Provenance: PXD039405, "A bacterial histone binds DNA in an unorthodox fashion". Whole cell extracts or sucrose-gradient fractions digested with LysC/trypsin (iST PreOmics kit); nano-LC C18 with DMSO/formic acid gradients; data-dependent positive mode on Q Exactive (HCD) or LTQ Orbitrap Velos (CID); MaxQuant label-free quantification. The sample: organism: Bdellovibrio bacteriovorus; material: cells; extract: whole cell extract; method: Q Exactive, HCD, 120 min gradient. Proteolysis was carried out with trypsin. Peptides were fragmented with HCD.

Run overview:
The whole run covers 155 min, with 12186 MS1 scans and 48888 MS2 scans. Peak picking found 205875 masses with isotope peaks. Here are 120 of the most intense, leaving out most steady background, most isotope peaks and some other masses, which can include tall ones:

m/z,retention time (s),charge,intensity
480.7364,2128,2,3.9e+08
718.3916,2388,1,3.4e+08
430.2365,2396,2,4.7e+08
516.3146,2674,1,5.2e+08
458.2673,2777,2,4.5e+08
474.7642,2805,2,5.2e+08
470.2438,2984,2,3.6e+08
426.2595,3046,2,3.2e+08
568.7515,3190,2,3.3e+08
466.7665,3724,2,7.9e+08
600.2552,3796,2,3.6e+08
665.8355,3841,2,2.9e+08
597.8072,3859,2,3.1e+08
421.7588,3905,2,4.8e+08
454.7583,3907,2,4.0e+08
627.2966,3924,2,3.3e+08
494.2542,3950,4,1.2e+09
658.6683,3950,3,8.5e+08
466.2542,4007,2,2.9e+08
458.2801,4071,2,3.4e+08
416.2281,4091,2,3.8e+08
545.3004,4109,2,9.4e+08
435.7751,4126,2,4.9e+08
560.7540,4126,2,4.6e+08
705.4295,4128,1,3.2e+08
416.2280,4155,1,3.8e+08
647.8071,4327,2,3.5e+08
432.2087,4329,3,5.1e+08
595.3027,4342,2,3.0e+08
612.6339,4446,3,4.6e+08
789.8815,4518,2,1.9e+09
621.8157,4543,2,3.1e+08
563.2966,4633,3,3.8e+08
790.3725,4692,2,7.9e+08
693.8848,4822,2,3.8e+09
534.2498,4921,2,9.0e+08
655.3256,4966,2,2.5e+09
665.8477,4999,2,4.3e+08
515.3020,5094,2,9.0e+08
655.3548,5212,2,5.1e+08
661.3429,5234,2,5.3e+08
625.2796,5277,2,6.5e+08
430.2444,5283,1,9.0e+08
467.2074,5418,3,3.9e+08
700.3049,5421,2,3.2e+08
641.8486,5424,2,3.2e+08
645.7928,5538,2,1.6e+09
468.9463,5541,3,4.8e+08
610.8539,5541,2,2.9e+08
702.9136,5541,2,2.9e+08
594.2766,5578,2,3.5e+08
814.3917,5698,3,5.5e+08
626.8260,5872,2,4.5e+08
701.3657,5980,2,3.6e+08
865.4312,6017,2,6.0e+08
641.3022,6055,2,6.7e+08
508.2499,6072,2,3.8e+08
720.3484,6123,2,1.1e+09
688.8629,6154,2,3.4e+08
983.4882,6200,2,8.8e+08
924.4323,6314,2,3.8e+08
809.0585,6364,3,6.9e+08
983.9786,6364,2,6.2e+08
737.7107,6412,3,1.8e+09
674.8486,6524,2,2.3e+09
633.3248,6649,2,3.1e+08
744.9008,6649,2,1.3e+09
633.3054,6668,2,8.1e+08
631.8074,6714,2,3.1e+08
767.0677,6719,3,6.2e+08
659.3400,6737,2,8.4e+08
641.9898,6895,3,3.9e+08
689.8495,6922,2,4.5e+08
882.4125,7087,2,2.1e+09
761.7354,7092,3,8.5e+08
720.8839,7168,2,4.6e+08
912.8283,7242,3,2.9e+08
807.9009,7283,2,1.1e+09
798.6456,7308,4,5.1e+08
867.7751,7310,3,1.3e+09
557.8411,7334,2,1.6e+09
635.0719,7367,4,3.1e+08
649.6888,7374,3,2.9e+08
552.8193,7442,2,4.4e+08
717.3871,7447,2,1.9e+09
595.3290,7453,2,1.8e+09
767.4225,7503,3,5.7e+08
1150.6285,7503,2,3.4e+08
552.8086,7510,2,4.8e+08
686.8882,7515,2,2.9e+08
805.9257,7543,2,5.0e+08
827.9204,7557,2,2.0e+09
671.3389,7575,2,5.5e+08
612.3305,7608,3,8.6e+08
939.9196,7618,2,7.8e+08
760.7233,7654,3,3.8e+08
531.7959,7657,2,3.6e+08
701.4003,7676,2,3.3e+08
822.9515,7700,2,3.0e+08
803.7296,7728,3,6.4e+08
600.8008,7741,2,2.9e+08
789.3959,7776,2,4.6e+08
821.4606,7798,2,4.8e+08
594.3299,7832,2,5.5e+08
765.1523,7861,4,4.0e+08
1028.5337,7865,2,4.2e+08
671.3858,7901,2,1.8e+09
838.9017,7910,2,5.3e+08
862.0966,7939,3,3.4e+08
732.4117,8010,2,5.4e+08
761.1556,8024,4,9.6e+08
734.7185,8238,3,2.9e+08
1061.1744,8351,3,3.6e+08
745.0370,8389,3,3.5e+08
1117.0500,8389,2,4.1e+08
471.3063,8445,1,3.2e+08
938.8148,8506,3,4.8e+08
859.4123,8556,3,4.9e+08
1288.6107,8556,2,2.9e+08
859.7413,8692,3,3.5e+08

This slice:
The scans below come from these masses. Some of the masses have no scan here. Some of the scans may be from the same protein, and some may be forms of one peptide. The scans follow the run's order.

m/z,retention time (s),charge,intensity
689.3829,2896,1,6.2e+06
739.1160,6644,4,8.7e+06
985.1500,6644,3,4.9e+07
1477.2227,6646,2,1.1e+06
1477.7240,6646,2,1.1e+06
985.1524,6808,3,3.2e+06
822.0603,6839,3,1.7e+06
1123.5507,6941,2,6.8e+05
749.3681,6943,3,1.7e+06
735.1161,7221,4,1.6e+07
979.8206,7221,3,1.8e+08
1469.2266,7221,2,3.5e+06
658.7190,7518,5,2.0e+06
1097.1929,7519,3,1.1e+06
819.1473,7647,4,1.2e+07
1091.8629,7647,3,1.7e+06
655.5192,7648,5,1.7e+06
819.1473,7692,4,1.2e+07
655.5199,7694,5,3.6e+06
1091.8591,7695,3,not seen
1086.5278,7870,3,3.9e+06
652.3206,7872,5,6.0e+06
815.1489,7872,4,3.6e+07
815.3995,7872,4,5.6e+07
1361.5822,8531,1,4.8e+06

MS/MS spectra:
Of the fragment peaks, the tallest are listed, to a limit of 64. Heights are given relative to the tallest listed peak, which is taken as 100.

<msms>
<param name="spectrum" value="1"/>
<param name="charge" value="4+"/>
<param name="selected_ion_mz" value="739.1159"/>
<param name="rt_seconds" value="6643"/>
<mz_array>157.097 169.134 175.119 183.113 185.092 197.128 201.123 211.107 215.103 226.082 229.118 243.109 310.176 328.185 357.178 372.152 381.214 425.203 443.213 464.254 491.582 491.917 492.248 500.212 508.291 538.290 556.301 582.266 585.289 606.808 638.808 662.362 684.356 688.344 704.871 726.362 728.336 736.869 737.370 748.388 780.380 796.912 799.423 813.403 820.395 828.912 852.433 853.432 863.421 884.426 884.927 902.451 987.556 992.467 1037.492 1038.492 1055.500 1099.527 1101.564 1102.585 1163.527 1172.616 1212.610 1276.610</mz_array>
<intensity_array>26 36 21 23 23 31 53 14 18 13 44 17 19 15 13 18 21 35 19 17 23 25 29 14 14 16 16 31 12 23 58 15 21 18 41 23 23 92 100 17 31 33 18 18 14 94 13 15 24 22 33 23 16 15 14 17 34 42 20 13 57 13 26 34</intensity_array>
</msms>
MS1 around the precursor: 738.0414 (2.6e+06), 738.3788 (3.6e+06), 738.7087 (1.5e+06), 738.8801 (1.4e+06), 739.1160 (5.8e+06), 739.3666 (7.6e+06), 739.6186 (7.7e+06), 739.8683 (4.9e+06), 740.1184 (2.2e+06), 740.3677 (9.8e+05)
Best hit: EVVDLQENQIEPSPVLGNEHAM[Oxidation]SFVR
How sure: 0.99
Source protein: Purine-binding chemotaxis protein CheW (cheW, Q6MHR9)
Annotation: 175.119 (y(1)), 508.291 (y(4)), 726.362 (y(6)), 863.421 (y(7)), 992.467 (y(8)), 1163.527 (y(10)), 582.266 (y(10)(2+)), 1276.610 (y(11)), 638.808 (y(11)(2+)), 688.344 (y(12)(2+)), 736.869 (y(13)(2+)), 491.582 (y(13)(3+)), 780.380 (y(14)(2+)), 828.912 (y(15)(2+)), 229.118 (b(2)), 328.185 (b(3)), 443.213 (b(4)), 556.301 (b(5)), 684.356 (b(6)), 813.403 (b(7)), 1055.500 (b(9)), 662.362 (y(6)-CH4SO), 799.423 (y(7)-CH4SO), 1099.527 (y(10)-CH4SO), 1212.610 (y(11)-CH4SO), 606.808 (y(11)-CH4SO(2+)), 704.871 (y(13)-CH4SO(2+)), 748.388 (y(14)-CH4SO(2+)), 796.912 (y(15)-CH4SO(2+)), 820.395 (y(15)-NH3(2+)), 884.426 (y(16)-H2O(2+)), 884.927 (y(16)-NH3(2+)), 211.107 (b(2)-H2O), 310.176 (b(3)-H2O), 425.203 (b(4)-H2O), 538.290 (b(5)-H2O), 1037.492 (b(9)-H2O), 201.123 (a(2)), 157.097 (internal PS-CO), 169.134 (internal PV-CO), 185.092 (internal PS), 197.128 (internal PV), 215.103 (internal VD), 243.109 (internal NQ), 357.178 (internal DLQ), 372.152 (internal QEN), 381.214 (internal PSPV), 500.212 (internal QENQ), 491.917 (y(13)(3+) M+1), 492.248 (y(13)(3+) M+2), 737.370 (y(13)(2+) M+1), 1038.492 (b(9)-H2O M+1)

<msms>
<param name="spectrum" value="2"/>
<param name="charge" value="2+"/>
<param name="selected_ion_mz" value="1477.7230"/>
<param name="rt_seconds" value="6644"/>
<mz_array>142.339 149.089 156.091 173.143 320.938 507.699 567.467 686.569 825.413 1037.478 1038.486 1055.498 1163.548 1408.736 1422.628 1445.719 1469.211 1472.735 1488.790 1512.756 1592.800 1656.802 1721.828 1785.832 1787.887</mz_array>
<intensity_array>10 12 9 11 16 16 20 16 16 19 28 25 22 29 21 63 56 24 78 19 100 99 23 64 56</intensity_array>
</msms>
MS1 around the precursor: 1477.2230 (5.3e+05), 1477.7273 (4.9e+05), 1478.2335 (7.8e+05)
Best hit: EVVDLQENQIEPSPVLGNEHAM[Oxidation]SFVR via the M+1 peak
How sure: 0.60
Source protein: Purine-binding chemotaxis protein CheW (cheW, Q6MHR9), if the peptide is right
Annotation: 1163.548 (y(10)), 1472.735 (y(13)), 1656.802 (y(15)), 1785.832 (y(16)), 1055.498 (b(9)), 1408.736 (y(13)-CH4SO), 1037.478 (b(9)-H2O), 1038.486 (b(9)-NH3)

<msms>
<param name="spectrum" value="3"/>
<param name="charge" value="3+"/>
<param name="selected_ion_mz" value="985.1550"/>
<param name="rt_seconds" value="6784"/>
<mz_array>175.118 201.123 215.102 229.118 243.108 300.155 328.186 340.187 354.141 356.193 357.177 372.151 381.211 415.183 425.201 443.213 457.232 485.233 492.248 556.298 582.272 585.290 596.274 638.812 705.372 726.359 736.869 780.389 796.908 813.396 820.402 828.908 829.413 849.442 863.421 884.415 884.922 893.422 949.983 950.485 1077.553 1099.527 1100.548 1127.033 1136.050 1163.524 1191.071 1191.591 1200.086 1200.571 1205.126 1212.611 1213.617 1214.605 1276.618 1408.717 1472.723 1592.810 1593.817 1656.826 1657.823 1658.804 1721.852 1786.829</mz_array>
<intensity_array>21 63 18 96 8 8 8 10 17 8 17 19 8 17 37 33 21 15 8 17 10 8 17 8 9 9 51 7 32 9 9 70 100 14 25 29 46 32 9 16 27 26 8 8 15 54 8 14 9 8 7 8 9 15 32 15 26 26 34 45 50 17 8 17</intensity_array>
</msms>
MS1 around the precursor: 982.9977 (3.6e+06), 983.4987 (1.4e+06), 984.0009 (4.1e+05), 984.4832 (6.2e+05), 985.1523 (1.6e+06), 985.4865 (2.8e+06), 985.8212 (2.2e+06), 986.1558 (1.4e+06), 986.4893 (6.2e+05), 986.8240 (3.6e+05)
The same neutral mass as scan 1, in a different charge state, but 2 min later. The peaks in common include scan 1's y(7), y(10), y(10)(2+), y(11), y(11)(2+), y(13)(2+), y(14)(2+) and y(15)(2+).
Best hit: EVVDLQENQIEPSPVLGNEHAM[Oxidation]SFVR
How sure: 0.99
Source protein: Purine-binding chemotaxis protein CheW (cheW, Q6MHR9)
Annotation: 175.118 (y(1)), 726.359 (y(6)), 863.421 (y(7)), 1163.524 (y(10)), 582.272 (y(10)(2+)), 1276.618 (y(11)), 638.812 (y(11)(2+)), 1472.723 (y(13)), 736.869 (y(13)(2+)), 780.389 (y(14)(2+)), 1656.826 (y(15)), 828.908 (y(15)(2+)), 893.422 (y(16)(2+)), 949.983 (y(17)(2+)), 229.118 (b(2)), 328.186 (b(3)), 443.213 (b(4)), 556.298 (b(5)), 813.396 (b(7)), 1099.527 (y(10)-CH4SO), 1212.611 (y(11)-CH4SO), 1592.810 (y(15)-CH4SO), 796.908 (y(15)-CH4SO(2+)), 820.402 (y(15)-NH3(2+)), 1721.852 (y(16)-CH4SO), 884.415 (y(16)-H2O(2+)), 884.922 (y(16)-NH3(2+)), 1127.033 (y(20)-NH3(2+)), 1191.071 (y(21)-NH3(2+)), 425.201 (b(4)-H2O), 201.123 (a(2)), 215.102 (internal VD), 243.108 (internal NQ), 340.187 (internal IEP), 354.141 (internal QEN-H2O), 356.193 (internal NQI), 357.177 (internal DLQ), 372.151 (internal QEN), 381.211 (internal PSPV), 485.233 (internal LQEN), 829.413 (y(15)(2+) M+1), 950.485 (y(17)(2+) M+1), 1213.617 (y(11)-CH4SO M+1), 1593.817 (y(15)-CH4SO M+1), 1657.823 (y(15) M+1)

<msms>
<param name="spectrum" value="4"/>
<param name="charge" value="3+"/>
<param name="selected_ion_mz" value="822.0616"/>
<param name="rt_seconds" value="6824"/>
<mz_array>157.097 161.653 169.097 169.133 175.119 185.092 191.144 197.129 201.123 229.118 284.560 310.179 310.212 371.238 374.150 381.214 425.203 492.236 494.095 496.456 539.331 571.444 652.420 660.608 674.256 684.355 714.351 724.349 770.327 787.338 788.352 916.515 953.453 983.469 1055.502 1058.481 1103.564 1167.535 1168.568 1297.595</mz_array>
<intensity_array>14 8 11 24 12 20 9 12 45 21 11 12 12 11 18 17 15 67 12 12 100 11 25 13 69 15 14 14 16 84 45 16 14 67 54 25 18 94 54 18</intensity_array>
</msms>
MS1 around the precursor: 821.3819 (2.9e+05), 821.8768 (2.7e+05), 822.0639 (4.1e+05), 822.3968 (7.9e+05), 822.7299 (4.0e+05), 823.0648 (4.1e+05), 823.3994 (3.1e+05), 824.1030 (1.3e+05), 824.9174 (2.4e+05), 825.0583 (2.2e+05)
Relative to scan 1, this peptide measures about 489.27 Da lighter. Shared peaks include that scan's b(2), b(6) and b(9). Shifted by that mass, divided by the ion's charge: scan 1's y(7) to 374.150 (y(3) here), y(10) to 674.256 (y(6) here), y(11) to 787.338 (y(7) here), y(13)(2+) to 492.236 (y(9)(2+) here).
Best hit: EVVDLQENQIEPSPVLGNEHAM[Oxidation]
How sure: 0.90
Source protein: Purine-binding chemotaxis protein CheW (cheW, Q6MHR9)
Annotation: 374.150 (y(3)), 674.256 (y(6)), 787.338 (y(7)), 983.469 (y(9)), 492.236 (y(9)(2+)), 1167.535 (y(11)), 229.118 (b(2)), 684.355 (b(6)), 1055.502 (b(9)), 310.179 (b(3)-H2O), 425.203 (b(4)-H2O), 201.123 (a(2)), 157.097 (internal PS-CO), 169.133 (internal PV-CO), 185.092 (internal PS), 197.129 (internal PV), 310.212 (internal PVL), 381.214 (internal PSPV)

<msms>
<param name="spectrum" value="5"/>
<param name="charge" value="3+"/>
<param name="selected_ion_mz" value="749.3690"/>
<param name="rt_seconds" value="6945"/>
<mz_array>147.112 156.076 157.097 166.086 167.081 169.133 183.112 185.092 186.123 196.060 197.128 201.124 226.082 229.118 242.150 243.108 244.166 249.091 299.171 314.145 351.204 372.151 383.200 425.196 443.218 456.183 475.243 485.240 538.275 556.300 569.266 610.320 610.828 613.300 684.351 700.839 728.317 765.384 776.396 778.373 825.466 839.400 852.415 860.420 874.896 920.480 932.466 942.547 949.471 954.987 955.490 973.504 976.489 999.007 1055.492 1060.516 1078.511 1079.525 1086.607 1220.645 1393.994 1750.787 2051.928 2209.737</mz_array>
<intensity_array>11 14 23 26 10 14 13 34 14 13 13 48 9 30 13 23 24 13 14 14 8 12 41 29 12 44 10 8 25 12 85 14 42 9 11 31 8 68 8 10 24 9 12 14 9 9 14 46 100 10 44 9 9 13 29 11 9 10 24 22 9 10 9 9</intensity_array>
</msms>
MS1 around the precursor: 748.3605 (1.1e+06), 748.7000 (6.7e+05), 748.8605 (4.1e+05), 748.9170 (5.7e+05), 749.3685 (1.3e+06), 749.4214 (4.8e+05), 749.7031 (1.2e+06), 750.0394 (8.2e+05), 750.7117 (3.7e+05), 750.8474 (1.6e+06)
Relative to scan 4, the neutral mass is about 218.08 Da lighter. Shared peaks include scan 4's b(2), b(6) and b(9). Moved by the same mass, divided by the ion's charge: scan 4's y(3) to 156.076 (y(1) here), y(6) to 456.183 (y(4) here), y(7) to 569.266 (y(5) here), y(9) to 765.384 (y(7) here), y(9)(2+) to 383.200 (y(7)(2+) here).
Best hit: EVVDLQENQIEPSPVLGNEH
How sure: 0.99
Source protein: Purine-binding chemotaxis protein CheW (cheW, Q6MHR9)
Annotation: 156.076 (y(1)), 456.183 (y(4)), 569.266 (y(5)), 765.384 (y(7)), 383.200 (y(7)(2+)), 852.415 (y(8)), 949.471 (y(9)), 475.243 (y(9)(2+)), 1078.511 (y(10)), 229.118 (b(2)), 443.218 (b(4)), 556.300 (b(5)), 684.351 (b(6)), 1055.492 (b(9)), 1060.516 (y(10)-H2O), 425.196 (b(4)-H2O), 201.124 (a(2)), 157.097 (internal PS-CO), 167.081 (internal PS-H2O), 169.133 (internal PV-CO), 185.092 (internal PS), 197.128 (internal PV), 242.150 (internal LQ), 243.108 (internal NQ), 372.151 (internal QEN), 610.320 (internal PVLGNE)

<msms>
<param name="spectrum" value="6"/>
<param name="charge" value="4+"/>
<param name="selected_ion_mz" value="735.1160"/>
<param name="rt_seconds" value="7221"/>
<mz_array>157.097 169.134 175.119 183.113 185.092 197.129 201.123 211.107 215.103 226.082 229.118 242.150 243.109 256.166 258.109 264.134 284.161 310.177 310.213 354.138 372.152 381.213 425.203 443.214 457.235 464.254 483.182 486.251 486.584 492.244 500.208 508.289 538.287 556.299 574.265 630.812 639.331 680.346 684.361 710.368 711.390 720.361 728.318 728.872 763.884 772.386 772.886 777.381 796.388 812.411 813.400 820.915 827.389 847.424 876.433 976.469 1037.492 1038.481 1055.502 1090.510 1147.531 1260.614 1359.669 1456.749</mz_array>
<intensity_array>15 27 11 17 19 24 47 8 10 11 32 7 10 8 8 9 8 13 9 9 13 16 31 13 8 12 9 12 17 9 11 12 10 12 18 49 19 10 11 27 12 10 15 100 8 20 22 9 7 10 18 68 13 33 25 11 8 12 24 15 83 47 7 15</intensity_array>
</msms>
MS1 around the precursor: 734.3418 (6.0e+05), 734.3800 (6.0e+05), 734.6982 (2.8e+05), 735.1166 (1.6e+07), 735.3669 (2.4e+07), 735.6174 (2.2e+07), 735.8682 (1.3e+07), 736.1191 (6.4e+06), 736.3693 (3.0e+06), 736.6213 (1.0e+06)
Against scan 1, this peptide measures about 16.00 Da lighter. Recurring here: that scan's b(2), b(4), b(5), b(6), b(7), b(9), y(1) and y(4). Moved by the same mass, divided by the ion's charge: scan 1's y(6) to 710.368, y(7) to 847.424, y(8) to 976.469, y(10) to 1147.531, y(10)(2+) to 574.265.
Best hit: EVVDLQENQIEPSPVLGNEHAMSFVR
How sure: 0.99
Source protein: Purine-binding chemotaxis protein CheW (cheW, Q6MHR9)
Annotation: 175.119 (y(1)), 508.289 (y(4)), 639.331 (y(5)), 710.368 (y(6)), 847.424 (y(7)), 976.469 (y(8)), 1090.510 (y(9)), 1147.531 (y(10)), 574.265 (y(10)(2+)), 1260.614 (y(11)), 630.812 (y(11)(2+)), 680.346 (y(12)(2+)), 1456.749 (y(13)), 728.872 (y(13)(2+)), 486.251 (y(13)(3+)), 772.386 (y(14)(2+)), 820.915 (y(15)(2+)), 229.118 (b(2)), 443.214 (b(4)), 556.299 (b(5)), 684.361 (b(6)), 813.400 (b(7)), 1055.502 (b(9)), 720.361 (y(13)-NH3(2+)), 876.433 (y(16)-H2O(2+)), 211.107 (b(2)-H2O), 310.177 (b(3)-H2O), 425.203 (b(4)-H2O), 538.287 (b(5)-H2O), 1037.492 (b(9)-H2O), 1038.481 (b(9)-NH3), 201.123 (a(2)), 157.097 (internal PS-CO), 169.134 (internal PV-CO), 185.092 (internal PS), 197.129 (internal PV), 215.103 (internal VD), 242.150 (internal LQ), 243.109 (internal NQ), 258.109 (internal QE), 284.161 (internal SPV), 310.213 (internal PVL), 354.138 (internal QEN-H2O), 372.152 (internal QEN), 381.213 (internal PSPV), 500.208 (internal QENQ), 486.584 (y(13)(3+) M+1), 772.886 (y(14)(2+) M+1)

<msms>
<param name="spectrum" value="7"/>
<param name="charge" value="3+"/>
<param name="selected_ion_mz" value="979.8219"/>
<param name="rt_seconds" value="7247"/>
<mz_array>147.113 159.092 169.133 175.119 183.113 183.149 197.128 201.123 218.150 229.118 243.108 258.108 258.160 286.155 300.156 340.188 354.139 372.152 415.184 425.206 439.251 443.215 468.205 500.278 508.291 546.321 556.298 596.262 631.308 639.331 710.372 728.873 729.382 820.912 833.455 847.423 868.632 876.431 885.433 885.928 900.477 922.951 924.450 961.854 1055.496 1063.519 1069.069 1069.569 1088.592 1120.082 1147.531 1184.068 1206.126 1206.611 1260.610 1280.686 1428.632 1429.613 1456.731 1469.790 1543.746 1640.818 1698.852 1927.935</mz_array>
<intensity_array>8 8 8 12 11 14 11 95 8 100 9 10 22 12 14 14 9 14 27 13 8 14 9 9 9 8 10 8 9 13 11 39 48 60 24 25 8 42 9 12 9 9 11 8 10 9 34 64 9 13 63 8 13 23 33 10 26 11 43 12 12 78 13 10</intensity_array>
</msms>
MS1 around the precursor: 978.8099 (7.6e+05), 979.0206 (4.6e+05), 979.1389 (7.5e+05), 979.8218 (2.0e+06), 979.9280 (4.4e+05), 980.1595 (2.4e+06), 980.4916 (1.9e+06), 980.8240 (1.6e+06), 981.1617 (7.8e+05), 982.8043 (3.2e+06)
Same neutral mass as scan 6, in a different charge state and at about the same time. Recurring here: that scan's y(5), y(6), y(7), y(10), y(11), y(13), y(13)(2+) and y(15)(2+).
Best hit: EVVDLQENQIEPSPVLGNEHAMSFVR
How sure: 0.99
Source protein: Purine-binding chemotaxis protein CheW (cheW, Q6MHR9)
Annotation: 175.119 (y(1)), 508.291 (y(4)), 639.331 (y(5)), 710.372 (y(6)), 847.423 (y(7)), 1147.531 (y(10)), 1260.610 (y(11)), 1456.731 (y(13)), 728.873 (y(13)(2+)), 1543.746 (y(14)), 1640.818 (y(15)), 820.912 (y(15)(2+)), 885.433 (y(16)(2+)), 229.118 (b(2)), 443.215 (b(4)), 556.298 (b(5)), 1055.496 (b(9)), 876.431 (y(16)-H2O(2+)), 425.206 (b(4)-H2O), 201.123 (a(2)), 169.133 (internal PV-CO), 197.128 (internal PV), 243.108 (internal NQ), 258.108 (internal QE), 340.188 (internal IEP), 354.139 (internal QEN-H2O), 372.152 (internal QEN), 885.928 (y(16)(2+) M+1)

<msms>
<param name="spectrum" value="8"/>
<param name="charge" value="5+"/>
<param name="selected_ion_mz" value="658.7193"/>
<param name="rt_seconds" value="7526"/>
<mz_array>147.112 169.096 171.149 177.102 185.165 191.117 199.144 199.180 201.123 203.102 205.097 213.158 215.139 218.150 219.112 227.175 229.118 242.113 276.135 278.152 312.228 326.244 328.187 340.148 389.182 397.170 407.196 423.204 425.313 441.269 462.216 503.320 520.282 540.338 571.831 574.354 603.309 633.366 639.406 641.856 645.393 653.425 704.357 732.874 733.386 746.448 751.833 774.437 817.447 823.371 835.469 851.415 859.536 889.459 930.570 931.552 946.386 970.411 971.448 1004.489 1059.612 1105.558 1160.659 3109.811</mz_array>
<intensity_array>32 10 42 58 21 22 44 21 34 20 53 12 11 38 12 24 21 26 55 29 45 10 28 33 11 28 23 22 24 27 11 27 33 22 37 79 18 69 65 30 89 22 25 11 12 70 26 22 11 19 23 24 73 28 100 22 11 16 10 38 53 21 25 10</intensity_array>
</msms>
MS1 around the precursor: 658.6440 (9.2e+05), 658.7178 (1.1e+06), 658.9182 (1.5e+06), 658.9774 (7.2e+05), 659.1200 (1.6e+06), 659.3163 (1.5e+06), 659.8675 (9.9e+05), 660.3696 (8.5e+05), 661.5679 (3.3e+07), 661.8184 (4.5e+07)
Best hit: VVILVDIVSAFNQDQM[Oxidation]GQM[Oxidation]AQFSHHDEAK
How sure: 0.90
Source protein: Purine-binding chemotaxis protein CheW (cheW, Q6MHR9)
Annotation: 147.112 (y(1)), 218.150 (y(2)), 462.216 (y(4)), 823.371 (y(7)), 946.386 (y(16)(2+)), 199.144 (b(2)), 312.228 (b(3)), 425.313 (b(4)), 639.406 (b(6)), 201.123 (y(2)-NH3), 171.149 (a(2))
Likely also present: GFAFVEMSTDDEAATAIAK, charge 3, m/z 658.64; its peaks: 205.097 (b(2)), 276.135 (b(3)), 423.204 (b(4)), 503.320 (y(5)), 574.354 (y(6)), 645.393 (y(7)), 774.437 (y(8)), 889.459 (y(9)), 1004.489 (y(10))

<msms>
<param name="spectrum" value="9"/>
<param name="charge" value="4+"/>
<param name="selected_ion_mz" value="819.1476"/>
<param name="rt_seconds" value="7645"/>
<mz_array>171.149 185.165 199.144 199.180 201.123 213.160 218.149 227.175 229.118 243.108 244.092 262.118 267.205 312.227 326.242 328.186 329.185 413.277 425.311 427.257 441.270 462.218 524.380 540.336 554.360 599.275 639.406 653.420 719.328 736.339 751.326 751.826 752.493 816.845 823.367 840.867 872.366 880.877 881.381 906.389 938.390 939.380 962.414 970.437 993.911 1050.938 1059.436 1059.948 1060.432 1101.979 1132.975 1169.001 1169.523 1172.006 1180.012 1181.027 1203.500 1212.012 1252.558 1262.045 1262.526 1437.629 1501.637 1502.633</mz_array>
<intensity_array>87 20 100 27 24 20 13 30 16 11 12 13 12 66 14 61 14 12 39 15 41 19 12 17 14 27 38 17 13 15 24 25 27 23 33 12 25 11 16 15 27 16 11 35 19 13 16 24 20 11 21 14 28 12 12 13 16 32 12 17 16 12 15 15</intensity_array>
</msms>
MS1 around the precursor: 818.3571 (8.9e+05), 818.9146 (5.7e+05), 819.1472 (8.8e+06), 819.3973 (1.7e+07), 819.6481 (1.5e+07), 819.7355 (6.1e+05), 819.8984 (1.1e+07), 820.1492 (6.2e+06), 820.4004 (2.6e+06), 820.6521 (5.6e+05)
Against scan 8, this peptide measures about 16.00 Da lighter. The peaks in common include scan 8's b(2), b(3), b(4), b(6), y(2), y(4) and y(7). Moved by the same mass, divided by the ion's charge: that scan's y(16)(2+) to 938.390.
Best hit: VVILVDIVSAFNQDQMGQM[Oxidation]AQFSHHDEAK
How sure: 0.98
Source protein: Purine-binding chemotaxis protein CheW (cheW, Q6MHR9)
Annotation: 218.149 (y(2)), 462.218 (y(4)), 599.275 (y(5)), 736.339 (y(6)), 823.367 (y(7)), 970.437 (y(8)), 1169.523 (y(10)), 1501.637 (y(13)), 751.326 (y(13)(2+)), 816.845 (y(14)(2+)), 880.877 (y(15)(2+)), 938.390 (y(16)(2+)), 1059.436 (y(18)(2+)), 1132.975 (y(19)(2+)), 1212.012 (y(21)(2+)), 199.144 (b(2)), 312.227 (b(3)), 425.311 (b(4)), 524.380 (b(5)), 639.406 (b(6)), 752.493 (b(7)), 201.123 (y(2)-NH3), 329.185 (y(3)-H2O), 719.328 (y(13)-CH4SO(2+)), 872.366 (y(15)-NH3(2+)), 906.389 (y(16)-CH4SO(2+)), 993.911 (y(17)-NH3(2+)), 1180.012 (y(21)-CH4SO(2+)), 1203.500 (y(21)-NH3(2+)), 171.149 (a(2)), 185.165 (internal VI-CO), 199.180 (internal IL-CO), 213.160 (internal VI), 227.175 (internal IL), 229.118 (internal DI), 243.108 (internal NQ), 244.092 (internal QD), 262.118 (internal FN), 326.242 (internal VIL), 328.186 (internal LVD), 427.257 (internal VDIV), 441.270 (internal ILVD), 751.826 (y(13)(2+) M+1), 881.381 (y(15)(2+) M+1), 1502.633 (y(13) M+1)

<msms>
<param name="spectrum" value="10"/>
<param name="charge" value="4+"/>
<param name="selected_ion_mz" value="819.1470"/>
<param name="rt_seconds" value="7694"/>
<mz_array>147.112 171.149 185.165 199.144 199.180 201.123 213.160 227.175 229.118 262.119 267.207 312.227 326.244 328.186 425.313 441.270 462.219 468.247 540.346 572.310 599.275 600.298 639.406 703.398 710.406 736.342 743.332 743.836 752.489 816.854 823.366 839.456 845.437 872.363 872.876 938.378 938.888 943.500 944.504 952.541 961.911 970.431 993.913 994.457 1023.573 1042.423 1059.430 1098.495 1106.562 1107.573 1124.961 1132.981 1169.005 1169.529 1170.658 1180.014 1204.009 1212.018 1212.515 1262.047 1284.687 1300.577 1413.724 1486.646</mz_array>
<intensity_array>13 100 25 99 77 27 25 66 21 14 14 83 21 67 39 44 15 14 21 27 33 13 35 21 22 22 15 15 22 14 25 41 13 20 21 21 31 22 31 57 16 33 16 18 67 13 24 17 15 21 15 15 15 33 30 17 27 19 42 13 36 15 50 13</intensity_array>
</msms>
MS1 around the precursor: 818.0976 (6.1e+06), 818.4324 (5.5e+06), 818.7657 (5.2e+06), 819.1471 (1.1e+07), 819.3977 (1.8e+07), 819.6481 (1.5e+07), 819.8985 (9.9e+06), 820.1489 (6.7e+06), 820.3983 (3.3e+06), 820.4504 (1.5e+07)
The same precursor as scan 9. A modification may sit on another residue here, which would move the fragments between the two sites. The peaks in common include scan 9's y(7), y(8), y(10), y(14)(2+), y(16)(2+), y(18)(2+), y(19)(2+) and y(21)(2+).
Best hit: VVILVDIVSAFNQDQM[Oxidation]GQMAQFSHHDEAK
How sure: 0.98
Source protein: Purine-binding chemotaxis protein CheW (cheW, Q6MHR9)
Annotation: 147.112 (y(1)), 462.219 (y(4)), 599.275 (y(5)), 736.342 (y(6)), 823.366 (y(7)), 970.431 (y(8)), 1098.495 (y(9)), 1169.529 (y(10)), 1300.577 (y(11)), 743.332 (y(13)(2+)), 816.854 (y(14)(2+)), 938.378 (y(16)(2+)), 1059.430 (y(18)(2+)), 1132.981 (y(19)(2+)), 1212.018 (y(21)(2+)), 199.144 (b(2)), 312.227 (b(3)), 425.313 (b(4)), 639.406 (b(6)), 752.489 (b(7)), 201.123 (y(2)-NH3), 872.363 (y(15)-NH3(2+)), 993.913 (y(17)-NH3(2+)), 1180.014 (y(21)-CH4SO(2+)), 171.149 (a(2)), 185.165 (internal VI-CO), 199.180 (internal IL-CO), 213.160 (internal VI), 227.175 (internal IL), 229.118 (internal DI), 262.119 (internal FN), 326.244 (internal VIL), 328.186 (internal LVD), 441.270 (internal ILVD), 743.836 (y(13)(2+) M+1), 938.888 (y(16)(2+) M+1), 1212.515 (y(21)(2+) M+1)

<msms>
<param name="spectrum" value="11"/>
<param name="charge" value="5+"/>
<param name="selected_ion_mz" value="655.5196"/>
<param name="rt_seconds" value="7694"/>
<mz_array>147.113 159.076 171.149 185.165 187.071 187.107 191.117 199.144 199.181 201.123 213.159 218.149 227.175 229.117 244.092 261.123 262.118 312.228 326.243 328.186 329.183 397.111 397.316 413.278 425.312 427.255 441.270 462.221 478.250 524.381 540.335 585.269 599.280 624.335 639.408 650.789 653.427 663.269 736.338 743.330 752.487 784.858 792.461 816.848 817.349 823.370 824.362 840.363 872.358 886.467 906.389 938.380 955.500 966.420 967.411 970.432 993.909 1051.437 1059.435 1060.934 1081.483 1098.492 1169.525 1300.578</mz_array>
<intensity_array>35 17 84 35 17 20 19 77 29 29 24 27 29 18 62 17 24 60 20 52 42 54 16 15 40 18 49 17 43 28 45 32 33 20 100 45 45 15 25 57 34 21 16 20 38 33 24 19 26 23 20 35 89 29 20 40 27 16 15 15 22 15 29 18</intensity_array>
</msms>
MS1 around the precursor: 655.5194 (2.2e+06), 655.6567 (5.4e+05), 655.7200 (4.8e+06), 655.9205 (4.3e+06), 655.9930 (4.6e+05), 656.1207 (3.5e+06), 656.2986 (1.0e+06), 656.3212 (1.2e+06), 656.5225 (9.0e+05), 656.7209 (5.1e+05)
The same neutral mass as scan 9, at another charge. A modification may sit on another residue here, which would move the fragments between the two sites. Recurring here: that scan's y(5), y(6), y(7), y(8), y(10), y(14)(2+), y(16)(2+) and y(18)(2+).
Best hit: VVILVDIVSAFNQDQM[Oxidation]GQMAQFSHHDEAK
How sure: 0.99
Source protein: Purine-binding chemotaxis protein CheW (cheW, Q6MHR9)
Annotation: 147.113 (y(1)), 218.149 (y(2)), 462.221 (y(4)), 599.280 (y(5)), 736.338 (y(6)), 823.370 (y(7)), 970.432 (y(8)), 1098.492 (y(9)), 1169.525 (y(10)), 585.269 (y(10)(2+)), 1300.578 (y(11)), 650.789 (y(11)(2+)), 743.330 (y(13)(2+)), 816.848 (y(14)(2+)), 938.380 (y(16)(2+)), 1059.435 (y(18)(2+)), 199.144 (b(2)), 312.228 (b(3)), 425.312 (b(4)), 524.381 (b(5)), 639.408 (b(6)), 752.487 (b(7)), 201.123 (y(2)-NH3), 329.183 (y(3)-H2O), 872.358 (y(15)-NH3(2+)), 906.389 (y(16)-CH4SO(2+)), 993.909 (y(17)-NH3(2+)), 171.149 (a(2)), 397.316 (a(4)), 159.076 (internal SA), 185.165 (internal VI-CO), 187.107 (internal VS), 199.181 (internal IL-CO), 213.159 (internal VI), 227.175 (internal IL), 229.117 (internal DI), 244.092 (internal QD), 262.118 (internal FN), 326.243 (internal VIL), 328.186 (internal LVD), 427.255 (internal VDIV), 441.270 (internal ILVD), 817.349 (y(14)(2+) M+1)

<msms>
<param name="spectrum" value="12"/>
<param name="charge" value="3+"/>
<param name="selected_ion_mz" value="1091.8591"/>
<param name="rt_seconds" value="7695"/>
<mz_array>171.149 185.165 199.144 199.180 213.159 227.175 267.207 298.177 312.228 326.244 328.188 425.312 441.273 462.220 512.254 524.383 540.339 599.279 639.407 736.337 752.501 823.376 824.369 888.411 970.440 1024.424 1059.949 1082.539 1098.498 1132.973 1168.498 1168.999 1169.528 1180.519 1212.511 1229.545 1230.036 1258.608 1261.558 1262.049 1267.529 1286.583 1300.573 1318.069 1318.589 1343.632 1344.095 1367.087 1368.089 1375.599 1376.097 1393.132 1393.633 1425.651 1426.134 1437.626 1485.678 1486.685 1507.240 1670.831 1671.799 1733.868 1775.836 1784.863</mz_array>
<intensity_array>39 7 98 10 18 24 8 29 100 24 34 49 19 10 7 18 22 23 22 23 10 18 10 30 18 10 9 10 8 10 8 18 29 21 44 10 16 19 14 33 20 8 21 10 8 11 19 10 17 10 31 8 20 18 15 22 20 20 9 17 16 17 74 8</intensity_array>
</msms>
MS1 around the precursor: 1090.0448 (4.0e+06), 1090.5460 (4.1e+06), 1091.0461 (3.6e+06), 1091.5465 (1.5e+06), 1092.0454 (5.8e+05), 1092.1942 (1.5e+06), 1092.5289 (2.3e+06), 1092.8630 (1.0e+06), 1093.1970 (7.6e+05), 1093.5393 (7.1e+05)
The same neutral mass as scan 10, in a different charge state and at about the same time. The peaks in common include scan 10's y(5), y(6), y(7), y(8), y(9), y(10), y(11) and y(19)(2+).
Best hit: VVILVDIVSAFNQDQM[Oxidation]GQMAQFSHHDEAK
How sure: 0.98
Source protein: Purine-binding chemotaxis protein CheW (cheW, Q6MHR9)
Annotation: 462.220 (y(4)), 599.279 (y(5)), 736.337 (y(6)), 823.376 (y(7)), 970.440 (y(8)), 1098.498 (y(9)), 1169.528 (y(10)), 1300.573 (y(11)), 1132.973 (y(19)(2+)), 1168.498 (y(20)(2+)), 1261.558 (y(22)(2+)), 1318.069 (y(23)(2+)), 1375.599 (y(24)(2+)), 199.144 (b(2)), 312.228 (b(3)), 425.312 (b(4)), 524.383 (b(5)), 639.407 (b(6)), 752.501 (b(7)), 1229.545 (y(22)-CH4SO(2+)), 1367.087 (y(24)-NH3(2+)), 171.149 (a(2)), 185.165 (internal VI-CO), 199.180 (internal IL-CO), 213.159 (internal VI), 227.175 (internal IL), 326.244 (internal VIL), 328.188 (internal LVD), 441.273 (internal ILVD), 1168.999 (y(20)(2+) M+1), 1230.036 (y(22)-CH4SO(2+) M+1), 1376.097 (y(24)(2+) M+1)

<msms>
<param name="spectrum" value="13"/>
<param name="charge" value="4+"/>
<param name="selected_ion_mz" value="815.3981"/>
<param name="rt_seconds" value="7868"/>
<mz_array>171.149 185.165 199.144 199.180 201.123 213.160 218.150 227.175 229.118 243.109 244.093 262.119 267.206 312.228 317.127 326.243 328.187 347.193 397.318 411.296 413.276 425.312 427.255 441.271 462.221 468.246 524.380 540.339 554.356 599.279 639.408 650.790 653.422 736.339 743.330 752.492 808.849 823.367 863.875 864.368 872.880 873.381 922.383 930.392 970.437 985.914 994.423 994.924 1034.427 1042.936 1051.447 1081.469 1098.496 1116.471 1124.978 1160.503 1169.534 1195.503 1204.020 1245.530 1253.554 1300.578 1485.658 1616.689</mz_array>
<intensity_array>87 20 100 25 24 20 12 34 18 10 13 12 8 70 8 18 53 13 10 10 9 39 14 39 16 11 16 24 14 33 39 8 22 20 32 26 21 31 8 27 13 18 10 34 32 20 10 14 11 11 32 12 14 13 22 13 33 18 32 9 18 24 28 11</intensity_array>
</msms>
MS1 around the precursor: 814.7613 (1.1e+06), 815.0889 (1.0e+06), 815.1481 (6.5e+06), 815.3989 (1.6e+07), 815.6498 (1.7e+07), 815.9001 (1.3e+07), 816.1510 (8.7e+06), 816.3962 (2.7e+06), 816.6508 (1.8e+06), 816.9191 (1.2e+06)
Best hit: VVILVDIVSAFNQDQMGQMAQFSHHDEAK via the M+1 peak
How sure: 0.99
Source protein: Purine-binding chemotaxis protein CheW (cheW, Q6MHR9)
Annotation: 218.150 (y(2)), 347.193 (y(3)), 462.221 (y(4)), 599.279 (y(5)), 736.339 (y(6)), 823.367 (y(7)), 970.437 (y(8)), 1098.496 (y(9)), 1169.534 (y(10)), 1300.578 (y(11)), 650.790 (y(11)(2+)), 1485.658 (y(13)), 743.330 (y(13)(2+)), 1616.689 (y(14)), 808.849 (y(14)(2+)), 872.880 (y(15)(2+)), 930.392 (y(16)(2+)), 994.423 (y(17)(2+)), 1051.447 (y(18)(2+)), 1124.978 (y(19)(2+)), 1160.503 (y(20)(2+)), 1204.020 (y(21)(2+)), 1253.554 (y(22)(2+)), 199.144 (b(2)), 312.228 (b(3)), 425.312 (b(4)), 524.380 (b(5)), 639.408 (b(6)), 752.492 (b(7)), 201.123 (y(2)-NH3), 1081.469 (y(9)-NH3), 863.875 (y(15)-H2O(2+)), 864.368 (y(15)-NH3(2+)), 985.914 (y(17)-NH3(2+)), 1042.936 (y(18)-NH3(2+)), 1116.471 (y(19)-NH3(2+)), 1195.503 (y(21)-NH3(2+)), 171.149 (a(2)), 397.318 (a(4)), 185.165 (internal VI-CO), 199.180 (internal IL-CO), 213.160 (internal VI), 227.175 (internal IL), 229.118 (internal DI), 243.109 (internal NQ), 244.093 (internal QD), 262.119 (internal FN), 317.127 (internal QMG), 326.243 (internal VIL), 328.187 (internal LVD), 427.255 (internal VDIV), 441.271 (internal ILVD), 873.381 (y(15)(2+) M+1), 994.924 (y(17)(2+) M+1)

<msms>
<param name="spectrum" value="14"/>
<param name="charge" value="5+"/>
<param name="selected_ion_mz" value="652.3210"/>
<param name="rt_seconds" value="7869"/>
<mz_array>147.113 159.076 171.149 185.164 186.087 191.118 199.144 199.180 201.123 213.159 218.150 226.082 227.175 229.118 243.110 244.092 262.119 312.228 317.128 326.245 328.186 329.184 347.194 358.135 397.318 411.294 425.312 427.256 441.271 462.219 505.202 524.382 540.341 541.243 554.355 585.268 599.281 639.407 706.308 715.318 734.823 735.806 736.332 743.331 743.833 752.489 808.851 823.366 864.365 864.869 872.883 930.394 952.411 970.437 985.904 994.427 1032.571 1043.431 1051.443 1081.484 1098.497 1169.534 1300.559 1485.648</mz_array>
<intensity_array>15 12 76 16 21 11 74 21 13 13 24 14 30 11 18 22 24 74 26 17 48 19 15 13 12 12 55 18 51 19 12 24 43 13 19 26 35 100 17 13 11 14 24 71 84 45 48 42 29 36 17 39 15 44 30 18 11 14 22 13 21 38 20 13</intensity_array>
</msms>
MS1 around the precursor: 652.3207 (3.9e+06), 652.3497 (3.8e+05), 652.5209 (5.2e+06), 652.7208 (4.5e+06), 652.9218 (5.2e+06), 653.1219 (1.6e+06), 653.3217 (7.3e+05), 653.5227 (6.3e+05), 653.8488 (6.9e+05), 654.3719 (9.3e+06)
Relative to scan 12, the neutral mass is about 15.99 Da lighter. Recurring here: scan 12's b(7), y(4), y(5), y(6), y(7), y(8), y(9) and y(10).
Best hit: VVILVDIVSAFNQDQMGQMAQFSHHDEAK
How sure: 0.99
Source protein: Purine-binding chemotaxis protein CheW (cheW, Q6MHR9)
Annotation: 147.113 (y(1)), 218.150 (y(2)), 347.194 (y(3)), 462.219 (y(4)), 599.281 (y(5)), 736.332 (y(6)), 823.366 (y(7)), 970.437 (y(8)), 1098.497 (y(9)), 1169.534 (y(10)), 585.268 (y(10)(2+)), 1485.648 (y(13)), 743.331 (y(13)(2+)), 808.851 (y(14)(2+)), 872.883 (y(15)(2+)), 930.394 (y(16)(2+)), 994.427 (y(17)(2+)), 1051.443 (y(18)(2+)), 199.144 (b(2)), 312.228 (b(3)), 425.312 (b(4)), 524.382 (b(5)), 639.407 (b(6)), 752.489 (b(7)), 201.123 (y(2)-NH3), 329.184 (y(3)-H2O), 541.243 (y(9)-NH3(2+)), 706.308 (y(12)-NH3(2+)), 734.823 (y(13)-NH3(2+)), 864.365 (y(15)-NH3(2+)), 985.904 (y(17)-NH3(2+)), 171.149 (a(2)), 397.318 (a(4)), 159.076 (internal SA), 185.164 (internal VI-CO), 186.087 (internal GQ), 199.180 (internal IL-CO), 213.159 (internal VI), 227.175 (internal IL), 229.118 (internal DI), 243.110 (internal NQ), 244.092 (internal QD), 262.119 (internal FN), 317.128 (internal QMG), 326.245 (internal VIL), 328.186 (internal LVD), 358.135 (internal NQD), 427.256 (internal VDIV), 441.271 (internal ILVD), 505.202 (internal FNQD), 743.833 (y(13)(2+) M+1), 864.869 (y(15)-NH3(2+) M+1)

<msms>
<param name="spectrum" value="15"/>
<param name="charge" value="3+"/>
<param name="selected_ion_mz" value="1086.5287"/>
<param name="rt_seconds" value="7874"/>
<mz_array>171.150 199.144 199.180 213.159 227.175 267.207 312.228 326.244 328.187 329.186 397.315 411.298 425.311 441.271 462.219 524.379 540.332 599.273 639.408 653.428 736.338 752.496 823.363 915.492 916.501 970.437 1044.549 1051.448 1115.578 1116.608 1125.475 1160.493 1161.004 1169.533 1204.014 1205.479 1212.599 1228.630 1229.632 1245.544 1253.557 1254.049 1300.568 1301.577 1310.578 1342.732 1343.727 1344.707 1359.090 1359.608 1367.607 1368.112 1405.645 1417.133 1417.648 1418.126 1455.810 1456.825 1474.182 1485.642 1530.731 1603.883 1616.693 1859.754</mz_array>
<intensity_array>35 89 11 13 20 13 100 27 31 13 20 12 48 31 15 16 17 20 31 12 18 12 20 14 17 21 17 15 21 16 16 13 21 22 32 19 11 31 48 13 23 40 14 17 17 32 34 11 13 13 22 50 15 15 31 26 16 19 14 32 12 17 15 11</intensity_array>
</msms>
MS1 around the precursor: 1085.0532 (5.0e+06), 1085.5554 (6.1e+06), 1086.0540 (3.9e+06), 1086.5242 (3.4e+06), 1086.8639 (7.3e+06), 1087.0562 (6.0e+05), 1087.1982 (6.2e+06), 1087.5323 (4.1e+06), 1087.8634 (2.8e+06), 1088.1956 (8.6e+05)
Same neutral mass as scan 14, in a different charge state and at about the same time. Recurring here: scan 14's y(4), y(5), y(6), y(7), y(8), y(10), y(13) and y(18)(2+).
Best hit: VVILVDIVSAFNQDQMGQMAQFSHHDEAK
How sure: 0.99
Source protein: Purine-binding chemotaxis protein CheW (cheW, Q6MHR9)
Annotation: 462.219 (y(4)), 599.273 (y(5)), 736.338 (y(6)), 823.363 (y(7)), 970.437 (y(8)), 1169.533 (y(10)), 1300.568 (y(11)), 1485.642 (y(13)), 1616.693 (y(14)), 1051.448 (y(18)(2+)), 1160.493 (y(20)(2+)), 1204.014 (y(21)(2+)), 1253.557 (y(22)(2+)), 1367.607 (y(24)(2+)), 1417.133 (y(25)(2+)), 199.144 (b(2)), 312.228 (b(3)), 425.311 (b(4)), 524.379 (b(5)), 639.408 (b(6)), 752.496 (b(7)), 329.186 (y(3)-H2O), 1301.577 (y(23)-NH3(2+)), 1359.090 (y(24)-NH3(2+)), 171.150 (a(2)), 397.315 (a(4)), 199.180 (internal IL-CO), 213.159 (internal VI), 227.175 (internal IL), 326.244 (internal VIL), 328.187 (internal LVD), 441.271 (internal ILVD), 1161.004 (y(20)(2+) M+1), 1254.049 (y(22)(2+) M+1), 1368.112 (y(24)(2+) M+1)

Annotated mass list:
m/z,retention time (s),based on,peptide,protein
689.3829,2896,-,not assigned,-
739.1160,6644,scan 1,EVVDLQENQIEPSPVLGNEHAM[Oxidation]SFVR,cheW
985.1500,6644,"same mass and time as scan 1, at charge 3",EVVDLQENQIEPSPVLGNEHAM[Oxidation]SFVR,cheW
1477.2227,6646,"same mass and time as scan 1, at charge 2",EVVDLQENQIEPSPVLGNEHAM[Oxidation]SFVR,cheW
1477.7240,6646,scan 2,EVVDLQENQIEPSPVLGNEHAM[Oxidation]SFVR via the M+1 peak (uncertain),"cheW, if the peptide is right"
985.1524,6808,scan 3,EVVDLQENQIEPSPVLGNEHAM[Oxidation]SFVR,cheW
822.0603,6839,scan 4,EVVDLQENQIEPSPVLGNEHAM[Oxidation],cheW
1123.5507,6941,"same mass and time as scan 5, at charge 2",EVVDLQENQIEPSPVLGNEH,cheW
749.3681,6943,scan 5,EVVDLQENQIEPSPVLGNEH,cheW
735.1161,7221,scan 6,EVVDLQENQIEPSPVLGNEHAMSFVR,cheW
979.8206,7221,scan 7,EVVDLQENQIEPSPVLGNEHAMSFVR,cheW
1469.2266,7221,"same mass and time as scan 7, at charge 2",EVVDLQENQIEPSPVLGNEHAMSFVR,cheW
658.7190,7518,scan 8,VVILVDIVSAFNQDQM[Oxidation]GQM[Oxidation]AQFSHHDEAK,cheW
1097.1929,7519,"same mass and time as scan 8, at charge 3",VVILVDIVSAFNQDQM[Oxidation]GQM[Oxidation]AQFSHHDEAK,cheW
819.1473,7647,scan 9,VVILVDIVSAFNQDQMGQM[Oxidation]AQFSHHDEAK,cheW
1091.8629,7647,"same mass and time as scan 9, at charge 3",VVILVDIVSAFNQDQMGQM[Oxidation]AQFSHHDEAK,cheW
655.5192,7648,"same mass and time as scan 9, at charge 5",VVILVDIVSAFNQDQMGQM[Oxidation]AQFSHHDEAK,cheW
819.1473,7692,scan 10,VVILVDIVSAFNQDQM[Oxidation]GQMAQFSHHDEAK,cheW
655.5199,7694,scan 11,VVILVDIVSAFNQDQM[Oxidation]GQMAQFSHHDEAK,cheW
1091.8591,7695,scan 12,VVILVDIVSAFNQDQM[Oxidation]GQMAQFSHHDEAK,cheW
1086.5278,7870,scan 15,VVILVDIVSAFNQDQMGQMAQFSHHDEAK,cheW
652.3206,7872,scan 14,VVILVDIVSAFNQDQMGQMAQFSHHDEAK,cheW
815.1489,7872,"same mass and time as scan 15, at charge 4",VVILVDIVSAFNQDQMGQMAQFSHHDEAK,cheW
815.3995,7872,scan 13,VVILVDIVSAFNQDQMGQMAQFSHHDEAK via the M+1 peak,cheW
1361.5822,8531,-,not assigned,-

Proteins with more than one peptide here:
- Scans 1, 3, 4, 5, 6, 7, 8, 9, 10, 11, 12, 13, 14 and 15: 4 peptides of Purine-binding chemotaxis protein CheW (cheW, Q6MHR9). These scans cover residues 101-126 and 135-163 of its 165 residues. Scan 2 may belong here too.